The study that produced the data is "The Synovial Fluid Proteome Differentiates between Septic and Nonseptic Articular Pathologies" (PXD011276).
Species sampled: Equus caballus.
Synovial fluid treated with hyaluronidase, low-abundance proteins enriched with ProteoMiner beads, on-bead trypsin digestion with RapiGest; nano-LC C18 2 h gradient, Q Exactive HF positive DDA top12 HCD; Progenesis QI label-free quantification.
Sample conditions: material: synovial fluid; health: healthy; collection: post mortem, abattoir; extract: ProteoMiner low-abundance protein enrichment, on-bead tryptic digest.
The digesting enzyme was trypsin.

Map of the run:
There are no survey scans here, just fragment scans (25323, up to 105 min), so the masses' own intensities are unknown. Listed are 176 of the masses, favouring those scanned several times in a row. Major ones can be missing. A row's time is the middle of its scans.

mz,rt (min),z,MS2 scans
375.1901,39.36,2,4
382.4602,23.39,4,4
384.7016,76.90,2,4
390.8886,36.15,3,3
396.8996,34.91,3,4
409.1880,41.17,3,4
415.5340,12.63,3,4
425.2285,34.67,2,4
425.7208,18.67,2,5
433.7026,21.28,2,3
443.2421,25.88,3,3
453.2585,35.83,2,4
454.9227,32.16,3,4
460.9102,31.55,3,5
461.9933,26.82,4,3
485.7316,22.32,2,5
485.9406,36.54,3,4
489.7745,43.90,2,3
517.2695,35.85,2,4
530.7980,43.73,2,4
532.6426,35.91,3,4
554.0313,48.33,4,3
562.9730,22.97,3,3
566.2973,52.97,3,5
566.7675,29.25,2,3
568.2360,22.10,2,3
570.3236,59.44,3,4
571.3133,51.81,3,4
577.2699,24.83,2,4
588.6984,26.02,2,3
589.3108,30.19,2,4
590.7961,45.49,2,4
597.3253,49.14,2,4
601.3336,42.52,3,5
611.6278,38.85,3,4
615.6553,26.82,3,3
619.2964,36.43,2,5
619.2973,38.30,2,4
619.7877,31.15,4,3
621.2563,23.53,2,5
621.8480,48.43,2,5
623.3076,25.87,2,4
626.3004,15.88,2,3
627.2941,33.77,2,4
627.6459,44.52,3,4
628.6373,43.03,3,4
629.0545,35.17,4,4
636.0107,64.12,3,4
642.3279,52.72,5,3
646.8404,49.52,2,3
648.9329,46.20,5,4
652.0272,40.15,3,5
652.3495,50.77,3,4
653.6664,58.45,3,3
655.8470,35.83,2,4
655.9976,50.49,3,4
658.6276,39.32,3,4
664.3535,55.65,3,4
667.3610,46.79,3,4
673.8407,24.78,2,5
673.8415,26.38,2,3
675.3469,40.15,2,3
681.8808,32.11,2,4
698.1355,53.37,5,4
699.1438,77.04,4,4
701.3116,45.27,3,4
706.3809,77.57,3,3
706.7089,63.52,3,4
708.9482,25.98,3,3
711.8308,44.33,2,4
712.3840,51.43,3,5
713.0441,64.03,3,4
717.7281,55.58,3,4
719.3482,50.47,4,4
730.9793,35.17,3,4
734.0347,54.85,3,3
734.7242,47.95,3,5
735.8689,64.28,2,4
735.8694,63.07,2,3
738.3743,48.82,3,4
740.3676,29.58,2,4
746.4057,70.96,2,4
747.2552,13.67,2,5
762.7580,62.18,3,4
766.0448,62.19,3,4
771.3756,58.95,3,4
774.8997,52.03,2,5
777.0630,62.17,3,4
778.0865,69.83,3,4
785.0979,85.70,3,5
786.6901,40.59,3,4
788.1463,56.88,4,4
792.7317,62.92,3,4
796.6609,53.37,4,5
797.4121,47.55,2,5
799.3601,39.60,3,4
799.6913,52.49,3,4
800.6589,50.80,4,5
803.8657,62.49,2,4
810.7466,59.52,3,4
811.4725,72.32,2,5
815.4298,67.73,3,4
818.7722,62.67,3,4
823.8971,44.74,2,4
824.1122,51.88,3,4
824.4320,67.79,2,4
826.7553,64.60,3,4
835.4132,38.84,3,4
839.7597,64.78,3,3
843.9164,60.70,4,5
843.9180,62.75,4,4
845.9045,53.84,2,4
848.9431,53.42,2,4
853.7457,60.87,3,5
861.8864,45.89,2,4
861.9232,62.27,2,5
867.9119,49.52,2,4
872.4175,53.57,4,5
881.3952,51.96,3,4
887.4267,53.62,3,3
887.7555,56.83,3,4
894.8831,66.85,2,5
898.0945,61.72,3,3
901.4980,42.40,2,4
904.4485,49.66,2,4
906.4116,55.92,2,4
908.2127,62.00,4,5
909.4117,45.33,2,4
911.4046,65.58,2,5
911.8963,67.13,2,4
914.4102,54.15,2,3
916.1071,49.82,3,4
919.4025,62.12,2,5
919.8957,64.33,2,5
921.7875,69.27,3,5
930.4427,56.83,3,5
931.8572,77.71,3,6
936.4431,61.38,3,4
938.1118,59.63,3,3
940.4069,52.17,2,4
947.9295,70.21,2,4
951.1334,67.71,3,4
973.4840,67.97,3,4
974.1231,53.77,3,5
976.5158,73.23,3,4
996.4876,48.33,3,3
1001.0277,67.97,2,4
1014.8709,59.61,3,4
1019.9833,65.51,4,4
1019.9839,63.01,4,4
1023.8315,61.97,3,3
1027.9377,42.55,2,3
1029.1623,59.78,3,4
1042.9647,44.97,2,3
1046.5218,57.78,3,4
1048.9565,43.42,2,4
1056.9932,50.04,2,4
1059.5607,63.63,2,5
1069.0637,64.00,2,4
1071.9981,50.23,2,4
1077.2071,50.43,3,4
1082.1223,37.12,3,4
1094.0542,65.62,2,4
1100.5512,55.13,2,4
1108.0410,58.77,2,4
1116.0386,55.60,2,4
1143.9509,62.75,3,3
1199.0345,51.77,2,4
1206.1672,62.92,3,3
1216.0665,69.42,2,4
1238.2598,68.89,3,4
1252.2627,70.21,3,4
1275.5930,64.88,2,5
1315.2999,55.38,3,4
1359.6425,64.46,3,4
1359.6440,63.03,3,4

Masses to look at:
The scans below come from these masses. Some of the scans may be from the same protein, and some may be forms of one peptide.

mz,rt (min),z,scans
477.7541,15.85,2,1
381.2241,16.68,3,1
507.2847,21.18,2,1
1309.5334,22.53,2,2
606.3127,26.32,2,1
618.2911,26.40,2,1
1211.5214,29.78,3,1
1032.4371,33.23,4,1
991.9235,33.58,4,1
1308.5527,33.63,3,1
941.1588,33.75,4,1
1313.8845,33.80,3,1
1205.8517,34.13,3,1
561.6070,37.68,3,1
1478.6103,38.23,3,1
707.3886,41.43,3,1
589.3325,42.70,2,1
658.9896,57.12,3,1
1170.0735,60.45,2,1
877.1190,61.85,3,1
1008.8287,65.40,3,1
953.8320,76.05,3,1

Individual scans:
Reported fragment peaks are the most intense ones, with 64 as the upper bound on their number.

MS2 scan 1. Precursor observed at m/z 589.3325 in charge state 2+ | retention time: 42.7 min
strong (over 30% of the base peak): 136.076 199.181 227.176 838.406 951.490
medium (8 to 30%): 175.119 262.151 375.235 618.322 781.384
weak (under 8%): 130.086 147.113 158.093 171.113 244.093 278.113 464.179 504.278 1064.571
Proposed sequence: LLLGYNEISR, 99%
From: Osteomodulin (OMD, F6ZRQ3)
Peak annotations:
* 175.119 = y1 +R
* 262.151 = y2 +S
* 375.235 = y3 +I
* 504.278 = y4 +E
* 618.322 = y5 +N
* 781.384 = y6 +Y
* 838.406 = y7 +G
* 951.490 = y8 +L
* 1064.571 = y9 +L
* 227.176 = b2 +LL
* 158.093 = y1-NH3
* 199.181 = a2
* 171.113 = int(LG)
* 244.093 = int(NE)
* 278.113 = int(YN)
* 464.179 = int(GYNE)
* 136.076 = immonium Y

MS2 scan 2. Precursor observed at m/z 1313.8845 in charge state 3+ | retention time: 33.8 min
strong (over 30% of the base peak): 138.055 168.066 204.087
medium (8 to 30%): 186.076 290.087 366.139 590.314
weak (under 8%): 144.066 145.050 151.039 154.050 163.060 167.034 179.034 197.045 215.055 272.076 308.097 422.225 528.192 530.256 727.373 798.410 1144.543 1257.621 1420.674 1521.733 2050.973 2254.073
Proposed sequence: SSLN(HexNAc3Hex6NeuGc1)QTYIC(cam)SVAHPASSTK, 90%
From: Immunoglobulin heavy constant mu (IGHM, H9GZQ9)
Peak annotations:
* 422.225 = y4
* 590.314 = y6 +PA
* 727.373 = y7 +H
* 798.410 = y8 +A
* 1144.543 = y11 +C(cam)SV
* 1257.621 = y12 +I
* 1521.733 = y14 +TY
* 530.256 = b5
* 138.055 = HexNAc fragment oxonium
* 144.066 = HexNAc fragment oxonium
* 168.066 = HexNAc-2H2O oxonium
* 186.076 = HexNAc-H2O oxonium
* 204.087 = HexNAc oxonium
* 290.087 = NeuGc-H2O oxonium
* 308.097 = NeuGc oxonium
* 366.139 = HexHexNAc oxonium
* 528.192 = Hex2HexNAc oxonium
* 2050.973 = Y0
* 2254.073 = Y1

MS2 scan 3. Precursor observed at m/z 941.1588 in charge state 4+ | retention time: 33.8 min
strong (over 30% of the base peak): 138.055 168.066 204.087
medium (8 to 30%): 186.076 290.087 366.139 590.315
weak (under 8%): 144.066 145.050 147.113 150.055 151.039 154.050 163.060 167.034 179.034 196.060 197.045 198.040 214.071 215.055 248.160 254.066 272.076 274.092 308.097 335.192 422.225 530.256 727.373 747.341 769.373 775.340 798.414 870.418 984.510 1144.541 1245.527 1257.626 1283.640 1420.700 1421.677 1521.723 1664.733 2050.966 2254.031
Proposed sequence: unknown

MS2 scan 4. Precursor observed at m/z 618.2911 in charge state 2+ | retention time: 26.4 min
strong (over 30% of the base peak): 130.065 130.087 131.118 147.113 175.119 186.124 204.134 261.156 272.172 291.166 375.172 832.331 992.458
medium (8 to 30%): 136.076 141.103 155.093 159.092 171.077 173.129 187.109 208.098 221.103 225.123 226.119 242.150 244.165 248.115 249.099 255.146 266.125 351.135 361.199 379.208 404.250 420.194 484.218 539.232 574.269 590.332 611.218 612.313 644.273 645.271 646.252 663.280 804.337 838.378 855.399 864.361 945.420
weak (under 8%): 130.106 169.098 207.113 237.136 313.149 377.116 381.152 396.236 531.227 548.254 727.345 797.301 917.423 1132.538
Proposed sequence: IQHQDWLSGK with an aluminium ion in place of three protons (+23.958 Da); the site is not settled, 90%
From: Immunoglobulin heavy constant mu (IGHM, H9GZQ9)
Peak annotations:
* 147.113 = y1 +K
* 204.134 = y2 +G
* 291.166 = y3 +S
* 404.250 = y4 +L
* 590.332 = y5 +W
* 242.150 = b2 +IQ
* 379.208 = b3 +H
* 646.252 = b5 +QD(al)
* 832.331 = b6 +W
* 945.420 = b7 +L
* 130.087 = y1-NH3
* 186.124 = y2-H2O
* 187.109 = y2-NH3
* 225.123 = b2-NH3
* 361.199 = b3-H2O
* 804.337 = a6
* 917.423 = a7
* 159.092 = immonium W

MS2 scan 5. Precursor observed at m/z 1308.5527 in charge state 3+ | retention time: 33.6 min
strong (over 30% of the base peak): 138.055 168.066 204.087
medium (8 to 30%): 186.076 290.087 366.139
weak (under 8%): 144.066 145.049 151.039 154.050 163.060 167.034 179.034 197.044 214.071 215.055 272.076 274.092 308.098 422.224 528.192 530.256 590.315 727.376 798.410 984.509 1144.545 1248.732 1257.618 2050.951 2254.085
Proposed sequence: no reliable match

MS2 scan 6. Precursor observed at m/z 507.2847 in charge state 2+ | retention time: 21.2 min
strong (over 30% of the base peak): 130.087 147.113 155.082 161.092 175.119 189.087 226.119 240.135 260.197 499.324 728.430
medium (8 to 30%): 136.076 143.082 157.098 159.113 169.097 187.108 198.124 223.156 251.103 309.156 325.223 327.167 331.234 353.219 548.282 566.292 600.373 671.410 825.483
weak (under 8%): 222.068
Proposed sequence: TSPGATPAAIK, 99%
From: Macrophage-capping protein (CAPG, A0A3Q2H7R9)
Peak annotations:
* 147.113 = y1 +K
* 260.197 = y2 +I
* 331.234 = y3 +A
* 499.324 = y5 +PA
* 600.373 = y6 +T
* 671.410 = y7 +A
* 728.430 = y8 +G
* 825.483 = y9 +P
* 189.087 = b2 +TS
* 130.087 = y1-NH3
* 161.092 = a2
* 143.082 = int(AA)
* 155.082 = int(PG)
* 169.097 = int(PA)
* 226.119 = int(PGA)
* 240.135 = int(PAA)
* 327.167 = int(PGAT)
* 353.219 = int(PAAI)

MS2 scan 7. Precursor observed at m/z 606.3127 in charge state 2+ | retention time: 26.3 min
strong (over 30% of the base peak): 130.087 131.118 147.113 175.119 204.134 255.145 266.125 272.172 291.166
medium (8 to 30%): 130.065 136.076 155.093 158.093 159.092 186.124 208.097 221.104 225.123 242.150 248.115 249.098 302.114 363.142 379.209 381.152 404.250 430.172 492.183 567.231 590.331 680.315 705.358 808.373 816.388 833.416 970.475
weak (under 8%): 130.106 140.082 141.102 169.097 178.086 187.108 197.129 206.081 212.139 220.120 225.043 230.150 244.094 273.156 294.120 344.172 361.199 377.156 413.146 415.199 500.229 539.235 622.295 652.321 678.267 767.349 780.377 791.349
Compared with scan 4, the neutral mass is about 23.96 Da lighter. Shared peaks include that scan's b2, b3, y1, y2, y3, y4 and y5. Shifted by that mass: scan 4's b5 to 622.295, b6 to 808.373.
Proposed sequence: IQHQDWLSGK, 99%
From: Immunoglobulin heavy constant mu (IGHM, H9GZQ9)
Peak annotations:
* 147.113 = y1 +K
* 204.134 = y2 +G
* 291.166 = y3 +S
* 404.250 = y4 +L
* 590.331 = y5 +W
* 705.358 = y6 +D
* 833.416 = y7 +Q
* 970.475 = y8 +H
* 242.150 = b2 +IQ
* 379.209 = b3 +H
* 622.295 = b5 +QD
* 808.373 = b6 +W
* 130.087 = y1-NH3
* 186.124 = y2-H2O
* 187.108 = y2-NH3
* 273.156 = y3-H2O
* 816.388 = y7-NH3
* 225.123 = b2-NH3
* 361.199 = b3-H2O
* 791.349 = b6-NH3
* 780.377 = a6
* 244.094 = int(QD)
* 266.125 = int(QH)
* 302.114 = int(DW)
* 381.152 = int(HQD)
* 415.199 = int(DWL)
* 430.172 = int(QDW)
* 567.231 = int(HQDW)
* 159.092 = immonium W

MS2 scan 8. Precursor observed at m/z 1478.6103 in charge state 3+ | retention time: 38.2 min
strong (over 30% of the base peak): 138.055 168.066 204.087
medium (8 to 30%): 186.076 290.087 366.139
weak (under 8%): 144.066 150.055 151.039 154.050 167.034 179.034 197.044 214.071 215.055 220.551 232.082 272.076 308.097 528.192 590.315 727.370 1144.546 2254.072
Proposed sequence: unidentified

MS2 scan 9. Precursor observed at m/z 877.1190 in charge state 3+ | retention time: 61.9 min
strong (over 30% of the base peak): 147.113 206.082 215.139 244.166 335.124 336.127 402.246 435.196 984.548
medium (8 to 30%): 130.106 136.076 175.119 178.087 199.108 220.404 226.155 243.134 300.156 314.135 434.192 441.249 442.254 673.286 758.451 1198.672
Proposed sequence: LEGSAPTDMLDSLTTIPELKDNLR, 90%
From: FERM domain containing kindlin 3 (FERMT3, A0A5F5PTW4)
Peak annotations:
* 175.119 = y1 +R
* 402.246 = y3 +NL
* 758.451 = y6 +LKD
* 984.548 = y8 +PE
* 1198.672 = y10 +TI
* 243.134 = b2 +LE
* 300.156 = b3 +G
* 215.139 = a2
* 314.135 = int(PTD)
* 673.286 = int(PTDMLD)

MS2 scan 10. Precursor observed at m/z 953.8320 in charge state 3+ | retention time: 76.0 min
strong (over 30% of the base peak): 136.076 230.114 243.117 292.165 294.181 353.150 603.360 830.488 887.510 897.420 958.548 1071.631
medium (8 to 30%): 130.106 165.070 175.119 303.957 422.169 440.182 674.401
Proposed sequence: EKEPEEEVYDLTQVVLAGGVAPALFR, 90%
From: FERM domain containing kindlin 3 (FERMT3, A0A5F5PTW4)
Peak annotations:
* 175.119 = y1 +R
* 603.360 = y5
* 674.401 = y6 +A
* 830.488 = y8 +GV
* 887.510 = y9 +G
* 958.548 = y10 +A
* 1071.631 = y11 +L
* 230.114 = int(TQ)
* 136.076 = immonium Y

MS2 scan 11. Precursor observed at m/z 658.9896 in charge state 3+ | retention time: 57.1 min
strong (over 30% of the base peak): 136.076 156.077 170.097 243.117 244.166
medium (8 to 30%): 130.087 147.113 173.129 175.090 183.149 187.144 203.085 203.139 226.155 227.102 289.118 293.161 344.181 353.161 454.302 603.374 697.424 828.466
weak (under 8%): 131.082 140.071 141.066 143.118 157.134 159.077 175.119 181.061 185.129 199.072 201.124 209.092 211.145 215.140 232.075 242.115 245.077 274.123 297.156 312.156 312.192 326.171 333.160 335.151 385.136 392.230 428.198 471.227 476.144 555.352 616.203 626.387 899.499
Proposed sequence: GTDEC(cam)AIESIAMAATPIPK, 99%
From: Dipeptidyl peptidase 1 (CTSC, A0A3Q2LHV6)
Peak annotations:
* 147.113 = y1 +K
* 244.166 = y2 +P
* 454.302 = y4 +PI
* 555.352 = y5 +T
* 626.387 = y6 +A
* 697.424 = y7 +A
* 828.466 = y8 +M
* 899.499 = y9 +A
* 159.077 = b2 +GT
* 130.087 = y1-NH3
* 226.155 = y2-H2O
* 141.066 = b2-H2O
* 385.136 = b4-H2O
* 616.203 = b6-H2O
* 131.082 = a2
* 274.123 = int(AMA)
* 312.192 = int(TPI)
* 476.144 = int(DEC(cam)A)

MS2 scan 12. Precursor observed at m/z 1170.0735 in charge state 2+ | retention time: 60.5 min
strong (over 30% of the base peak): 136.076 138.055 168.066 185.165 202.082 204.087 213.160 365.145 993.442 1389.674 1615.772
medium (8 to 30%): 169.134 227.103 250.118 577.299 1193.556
Proposed sequence: LVSNYFPEPVTVSWNC(cam)DALK, 90%
From: Immunoglobulin heavy constant mu (IGHM, H9GZQ9)
Peak annotations:
* 993.442 = y8
* 1193.556 = y10 +TV
* 1389.674 = y12 +PV
* 1615.772 = y14 +PE
* 213.160 = b2 +LV
* 577.299 = b5 +SNY
* 185.165 = a2
* 202.082 = int(SN)
* 227.103 = int(PE)
* 365.145 = int(SNY)
* 136.076 = immonium Y

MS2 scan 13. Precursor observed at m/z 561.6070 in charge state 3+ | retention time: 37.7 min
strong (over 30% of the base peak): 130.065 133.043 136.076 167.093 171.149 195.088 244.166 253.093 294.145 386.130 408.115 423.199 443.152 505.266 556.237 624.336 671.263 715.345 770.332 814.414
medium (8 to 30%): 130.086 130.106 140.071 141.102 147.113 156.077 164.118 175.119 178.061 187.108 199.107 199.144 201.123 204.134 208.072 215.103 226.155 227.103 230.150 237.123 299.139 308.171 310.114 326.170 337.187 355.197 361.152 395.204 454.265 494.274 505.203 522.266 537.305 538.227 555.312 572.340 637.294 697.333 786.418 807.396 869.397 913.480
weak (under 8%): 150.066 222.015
Proposed sequence: KPEVTC(cam)VVVDLGHDD, 99%
From: Immunoglobulin heavy constant mu (IGHM, H9GZQ9)
Peak annotations:
* 386.130 = y3 +HDD
* 443.152 = y4 +G
* 556.237 = y5 +L
* 671.263 = y6 +D
* 770.332 = y7 +V
* 869.397 = y8 +V
* 226.155 = b2 +KP
* 355.197 = b3 +E
* 454.265 = b4 +V
* 555.312 = b5 +T
* 715.345 = b6 +C(cam)
* 814.414 = b7 +V
* 913.480 = b8 +V
* 538.227 = y5-H2O
* 337.187 = b3-H2O
* 537.305 = b5-H2O
* 697.333 = b6-H2O
* 786.418 = a7
* 308.171 = int(LGH)
* 310.114 = int(GHD)
* 326.170 = int(PEV)
* 361.152 = int(VTC(cam))
* 423.199 = int(DLGH)
* 133.043 = immonium C(cam)

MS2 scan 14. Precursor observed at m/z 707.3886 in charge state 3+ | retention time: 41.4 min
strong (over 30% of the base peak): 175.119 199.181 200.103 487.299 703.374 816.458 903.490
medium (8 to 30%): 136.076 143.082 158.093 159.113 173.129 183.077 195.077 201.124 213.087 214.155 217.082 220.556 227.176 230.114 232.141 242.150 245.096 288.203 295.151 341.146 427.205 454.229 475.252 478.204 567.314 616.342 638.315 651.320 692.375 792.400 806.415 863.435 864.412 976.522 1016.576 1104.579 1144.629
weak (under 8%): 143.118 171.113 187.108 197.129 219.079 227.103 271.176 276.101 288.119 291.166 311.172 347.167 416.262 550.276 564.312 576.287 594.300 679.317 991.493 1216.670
Proposed sequence: ILEAHQNVAQLSLSEAQLR, 99%
From: FERM domain containing kindlin 3 (FERMT3, A0A5F5PTW4)
Peak annotations:
* 175.119 = y1 +R
* 288.203 = y2 +L
* 416.262 = y3 +Q
* 487.299 = y4 +A
* 616.342 = y5 +E
* 703.374 = y6 +S
* 816.458 = y7 +L
* 903.490 = y8 +S
* 1016.576 = y9 +L
* 1144.629 = y10 +Q
* 227.176 = b2 +IL
* 564.312 = b5 +EAH
* 692.375 = b6 +Q
* 806.415 = b7 +N
* 976.522 = b9 +VA
* 1104.579 = b10 +Q
* 158.093 = y1-NH3
* 271.176 = y2-NH3
* 199.181 = a2
* 143.118 = int(VA-CO)
* 171.113 = int(VA)
* 173.129 = int(LS-CO)
* 200.103 = int(AQ)
* 201.124 = int(LS)
* 214.155 = int(QL-CO)
* 217.082 = int(SE)
* 242.150 = int(QL)
* 288.119 = int(SEA)
Probably co-isolated: TQSMGLGSDGFTDSHHFGVPEYPSSGK (4+), giving b2 230.114, y3 291.166, y5 475.252, y6 638.315, y8 864.412

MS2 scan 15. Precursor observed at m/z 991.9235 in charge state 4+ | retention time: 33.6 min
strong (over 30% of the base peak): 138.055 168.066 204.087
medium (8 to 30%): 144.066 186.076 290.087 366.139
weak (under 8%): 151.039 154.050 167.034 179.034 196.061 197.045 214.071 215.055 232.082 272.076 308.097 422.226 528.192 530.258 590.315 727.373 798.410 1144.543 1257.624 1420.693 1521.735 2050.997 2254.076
Proposed sequence: SSLNQTYIC(cam)SVAHPASSTK, glycosylated (about 1914 Da of glycan, composition uncertain), 90%
From: Immunoglobulin heavy constant mu (IGHM, H9GZQ9)
Peak annotations:
* 422.226 = y4
* 590.315 = y6 +PA
* 727.373 = y7 +H
* 798.410 = y8 +A
* 1144.543 = y11 +C(cam)SV
* 1257.624 = y12 +I
* 1420.693 = y13 +Y
* 1521.735 = y14 +T
* 530.258 = b5
* 138.055 = HexNAc fragment oxonium
* 144.066 = HexNAc fragment oxonium
* 168.066 = HexNAc-2H2O oxonium
* 186.076 = HexNAc-H2O oxonium
* 204.087 = HexNAc oxonium
* 366.139 = HexHexNAc oxonium
* 528.192 = Hex2HexNAc oxonium
* 2050.997 = Y0
* 2254.076 = Y1

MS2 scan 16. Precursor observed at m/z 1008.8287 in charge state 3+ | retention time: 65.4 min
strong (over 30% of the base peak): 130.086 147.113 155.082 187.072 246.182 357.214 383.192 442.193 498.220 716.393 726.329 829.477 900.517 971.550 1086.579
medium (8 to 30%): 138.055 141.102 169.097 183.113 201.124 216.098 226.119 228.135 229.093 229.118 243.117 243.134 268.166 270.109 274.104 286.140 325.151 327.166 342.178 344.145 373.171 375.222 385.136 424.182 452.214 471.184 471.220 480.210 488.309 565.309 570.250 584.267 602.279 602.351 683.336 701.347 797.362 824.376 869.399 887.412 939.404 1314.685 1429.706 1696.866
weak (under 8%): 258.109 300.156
Proposed sequence: LSQSGEVGEPAGTDPGLDDLDAALNNLEVK, 99%
From: FERM domain containing kindlin 3 (FERMT3, A0A5F5PTW4)
Peak annotations:
* 147.113 = y1 +K
* 246.182 = y2 +V
* 375.222 = y3 +E
* 488.309 = y4 +L
* 602.351 = y5 +N
* 716.393 = y6 +N
* 829.477 = y7 +L
* 900.517 = y8 +A
* 971.550 = y9 +A
* 1086.579 = y10 +D
* 1314.685 = y12 +DL
* 1429.706 = y13 +D
* 1696.866 = y16 +PGL
* 201.124 = b2 +LS
* 602.279 = b6
* 701.347 = b7 +V
* 887.412 = b9 +GE
* 130.086 = y1-NH3
* 357.214 = y3-H2O
* 183.113 = b2-H2O
* 584.267 = b6-H2O
* 683.336 = b7-H2O
* 869.399 = b9-H2O
* 141.102 = int(PA-CO)
* 155.082 = int(PG)
* 169.097 = int(PA)
* 187.072 = int(GE)
* 216.098 = int(SQ)
* 226.119 = int(PAG)
* 228.135 = int(LN)
* 229.093 = int(NN)
* 229.118 = int(EV)
* 243.134 = int(LE)
* 258.109 = int(DAA)
* 268.166 = int(PGL)
* 270.109 = int(DPG)
* 274.104 = int(SGE)
* 286.140 = int(GEV)
* 300.156 = int(LDA)
* 327.166 = int(PAGT)
* 342.178 = int(LNN)
* 344.145 = int(LDD)
* 373.171 = int(SGEV)
* 383.192 = int(VGEP)
* 442.193 = int(PAGTD)
* 471.220 = int(NNLE)
* 498.220 = int(PGLDD)

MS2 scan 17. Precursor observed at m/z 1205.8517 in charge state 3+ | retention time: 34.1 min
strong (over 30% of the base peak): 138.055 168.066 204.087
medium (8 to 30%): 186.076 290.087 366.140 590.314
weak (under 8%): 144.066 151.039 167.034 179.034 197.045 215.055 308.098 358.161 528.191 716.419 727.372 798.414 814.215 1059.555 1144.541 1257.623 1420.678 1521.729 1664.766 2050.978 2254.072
Proposed sequence: SSLN(HexNAc3Hex4NeuGc1)QTYIC(cam)SVAHPASSTK, 90%
From: Immunoglobulin heavy constant mu (IGHM, H9GZQ9)
Peak annotations:
* 590.314 = y6
* 727.372 = y7 +H
* 798.414 = y8 +A
* 1144.541 = y11 +C(cam)SV
* 1257.623 = y12 +I
* 1420.678 = y13 +Y
* 1521.729 = y14 +T
* 138.055 = HexNAc fragment oxonium
* 144.066 = HexNAc fragment oxonium
* 168.066 = HexNAc-2H2O oxonium
* 186.076 = HexNAc-H2O oxonium
* 204.087 = HexNAc oxonium
* 290.087 = NeuGc-H2O oxonium
* 308.098 = NeuGc oxonium
* 366.140 = HexHexNAc oxonium
* 528.191 = Hex2HexNAc oxonium
* 2050.978 = Y0
* 2254.072 = Y1

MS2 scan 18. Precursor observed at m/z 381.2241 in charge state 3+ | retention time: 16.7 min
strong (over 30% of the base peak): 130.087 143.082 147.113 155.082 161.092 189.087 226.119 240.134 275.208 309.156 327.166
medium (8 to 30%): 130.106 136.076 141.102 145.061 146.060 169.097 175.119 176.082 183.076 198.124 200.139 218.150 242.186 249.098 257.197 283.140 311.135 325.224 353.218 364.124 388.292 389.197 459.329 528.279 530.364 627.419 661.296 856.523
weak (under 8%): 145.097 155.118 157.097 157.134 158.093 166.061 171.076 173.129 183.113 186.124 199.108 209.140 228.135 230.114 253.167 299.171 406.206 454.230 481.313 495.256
Compared with scan 6, this peptide measures about 128.10 Da heavier. Shared peaks include that scan's b2 and y1. Shifted by that mass: scan 6's y2 to 388.292 (y3 here), y3 to 459.329 (y4 here), y5 to 627.419 (y6 here), y8 to 856.523 (y9 here).
Proposed sequence: TSPGATPAAIKK, 99%
From: Macrophage-capping protein (CAPG, A0A3Q2H7R9)
Peak annotations:
* 147.113 = y1 +K
* 275.208 = y2 +K
* 388.292 = y3 +I
* 459.329 = y4 +A
* 530.364 = y5 +A
* 627.419 = y6 +P
* 856.523 = y9 +GAT
* 189.087 = b2 +TS
* 130.087 = y1-NH3
* 257.197 = y2-H2O
* 171.076 = b2-H2O
* 161.092 = a2
* 226.119 = int(PGA)
* 230.114 = int(GAT)
* 240.134 = int(PAA)
* 327.166 = int(PGAT)
* 353.218 = int(PAAI)
* 481.313 = int(PAAIK)
* 495.256 = int(PGATPA)

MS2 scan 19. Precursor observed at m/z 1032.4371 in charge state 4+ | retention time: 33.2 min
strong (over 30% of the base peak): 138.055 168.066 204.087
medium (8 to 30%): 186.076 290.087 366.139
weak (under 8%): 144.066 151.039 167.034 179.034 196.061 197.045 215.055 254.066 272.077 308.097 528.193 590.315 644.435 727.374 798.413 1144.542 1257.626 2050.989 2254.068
Proposed sequence: SSLN(HexNAc4Hex4NeuGc2)QTYIC(cam)SVAHPASSTK at M+1, 90%
From: Immunoglobulin heavy constant mu (IGHM, H9GZQ9)
Peak annotations:
* 590.315 = y6
* 727.374 = y7 +H
* 798.413 = y8 +A
* 1144.542 = y11 +C(cam)SV
* 1257.626 = y12 +I
* 138.055 = HexNAc fragment oxonium
* 144.066 = HexNAc fragment oxonium
* 168.066 = HexNAc-2H2O oxonium
* 186.076 = HexNAc-H2O oxonium
* 204.087 = HexNAc oxonium
* 290.087 = NeuGc-H2O oxonium
* 308.097 = NeuGc oxonium
* 366.139 = HexHexNAc oxonium
* 528.193 = Hex2HexNAc oxonium
* 2050.989 = Y0
* 2254.068 = Y1

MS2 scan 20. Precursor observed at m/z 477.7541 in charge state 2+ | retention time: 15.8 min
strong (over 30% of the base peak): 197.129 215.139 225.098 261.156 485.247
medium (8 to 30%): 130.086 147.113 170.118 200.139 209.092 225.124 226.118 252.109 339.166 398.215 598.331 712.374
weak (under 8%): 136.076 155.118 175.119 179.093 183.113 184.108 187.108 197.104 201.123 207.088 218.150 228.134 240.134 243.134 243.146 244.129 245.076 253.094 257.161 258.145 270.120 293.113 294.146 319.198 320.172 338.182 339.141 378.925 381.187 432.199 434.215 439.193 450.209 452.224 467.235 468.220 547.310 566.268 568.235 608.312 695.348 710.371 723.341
Proposed sequence: EINLSHNK, 99%
From: Osteomodulin (OMD, F6ZRQ3)
Peak annotations:
* 147.113 = y1 +K
* 261.156 = y2 +N
* 398.215 = y3 +H
* 485.247 = y4 +S
* 598.331 = y5 +L
* 712.374 = y6 +N
* 243.134 = b2 +EI
* 130.086 = y1-NH3
* 243.146 = y2-H2O
* 244.129 = y2-NH3
* 381.187 = y3-NH3
* 467.235 = y4-H2O
* 468.220 = y4-NH3
* 695.348 = y6-NH3
* 225.124 = b2-H2O
* 339.166 = b3-H2O
* 215.139 = a2
* 183.113 = int(LS-H2O)
* 197.104 = int(SH-CO)
* 200.139 = int(IN-CO)
* 201.123 = int(LS)
* 207.088 = int(SH-H2O)
* 225.098 = int(SH)
* 228.134 = int(IN)
* 252.109 = int(HN)
* 320.172 = int(LSH-H2O)
* 338.182 = int(LSH)
* 339.141 = int(SHN)
* 452.224 = int(NLSH)

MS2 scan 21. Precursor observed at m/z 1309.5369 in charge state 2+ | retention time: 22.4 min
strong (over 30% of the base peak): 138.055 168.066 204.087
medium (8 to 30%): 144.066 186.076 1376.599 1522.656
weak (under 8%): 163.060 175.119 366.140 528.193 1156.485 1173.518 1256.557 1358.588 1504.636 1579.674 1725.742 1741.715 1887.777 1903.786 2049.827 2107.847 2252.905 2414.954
Proposed sequence: unknown

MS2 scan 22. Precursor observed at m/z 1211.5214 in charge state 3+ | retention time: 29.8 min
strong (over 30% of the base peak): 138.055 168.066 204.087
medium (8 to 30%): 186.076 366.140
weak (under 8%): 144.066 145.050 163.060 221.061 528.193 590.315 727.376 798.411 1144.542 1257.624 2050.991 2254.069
Proposed sequence: SSLN(HexNAc3Hex6)QTYIC(cam)SVAHPASSTK, 90%
From: Immunoglobulin heavy constant mu (IGHM, H9GZQ9)
Peak annotations:
* 590.315 = y6
* 727.376 = y7 +H
* 798.411 = y8 +A
* 1144.542 = y11 +C(cam)SV
* 1257.624 = y12 +I
* 138.055 = HexNAc fragment oxonium
* 144.066 = HexNAc fragment oxonium
* 168.066 = HexNAc-2H2O oxonium
* 186.076 = HexNAc-H2O oxonium
* 204.087 = HexNAc oxonium
* 366.140 = HexHexNAc oxonium
* 528.193 = Hex2HexNAc oxonium
* 2050.991 = Y0
* 2254.069 = Y1

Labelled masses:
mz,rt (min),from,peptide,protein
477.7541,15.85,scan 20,EINLSHNK,OMD
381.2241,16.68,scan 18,TSPGATPAAIKK,CAPG
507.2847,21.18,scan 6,TSPGATPAAIK,CAPG
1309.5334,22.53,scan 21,unlabelled,-
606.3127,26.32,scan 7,IQHQDWLSGK,IGHM
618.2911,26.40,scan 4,"IQHQDWLSGK plus an aluminium ion in place of three protons (+23.958 Da), site not determined",IGHM
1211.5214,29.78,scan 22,SSLN(HexNAc3Hex6)QTYIC(cam)SVAHPASSTK,IGHM
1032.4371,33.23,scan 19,SSLN(HexNAc4Hex4NeuGc2)QTYIC(cam)SVAHPASSTK at M+1,IGHM
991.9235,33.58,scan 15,SSLNQTYIC(cam)SVAHPASSTK plus an N-glycan near 1914 Da; its composition is open,IGHM
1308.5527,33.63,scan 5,unlabelled,-
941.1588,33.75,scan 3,unlabelled,-
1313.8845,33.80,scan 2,SSLN(HexNAc3Hex6NeuGc1)QTYIC(cam)SVAHPASSTK,IGHM
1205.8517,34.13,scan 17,SSLN(HexNAc3Hex4NeuGc1)QTYIC(cam)SVAHPASSTK,IGHM
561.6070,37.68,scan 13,KPEVTC(cam)VVVDLGHDD,IGHM
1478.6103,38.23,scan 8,unlabelled,-
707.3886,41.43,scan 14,ILEAHQNVAQLSLSEAQLR,FERMT3
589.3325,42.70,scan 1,LLLGYNEISR,OMD
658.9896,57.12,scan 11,GTDEC(cam)AIESIAMAATPIPK,CTSC
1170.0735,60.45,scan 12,LVSNYFPEPVTVSWNC(cam)DALK,IGHM
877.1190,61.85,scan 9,LEGSAPTDMLDSLTTIPELKDNLR,FERMT3
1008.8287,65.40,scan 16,LSQSGEVGEPAGTDPGLDDLDAALNNLEVK,FERMT3
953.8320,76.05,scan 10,EKEPEEEVYDLTQVVLAGGVAPALFR,FERMT3

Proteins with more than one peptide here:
- Scans 1 and 20: 2 peptides of Osteomodulin (OMD, F6ZRQ3). These scans cover residues 119-126 and 167-176 of its 422 residues.
- Scans 2, 4, 7, 12, 13, 15, 17, 19 and 22: 4 peptides of Immunoglobulin heavy constant mu (IGHM, H9GZQ9). These scans cover residues 157-176, 203-221, 263-277 and 315-324 of its 525 residues.
- Scans 6 and 18: 2 peptides of Macrophage-capping protein (CAPG, A0A3Q2H7R9). These scans cover residues 233-244 of its 454 residues.
- Scans 9, 10, 14 and 16: 4 peptides of FERM domain containing kindlin 3 (FERMT3, A0A5F5PTW4). These scans cover residues 154-179, 304-357 and 520-538 of its 663 residues.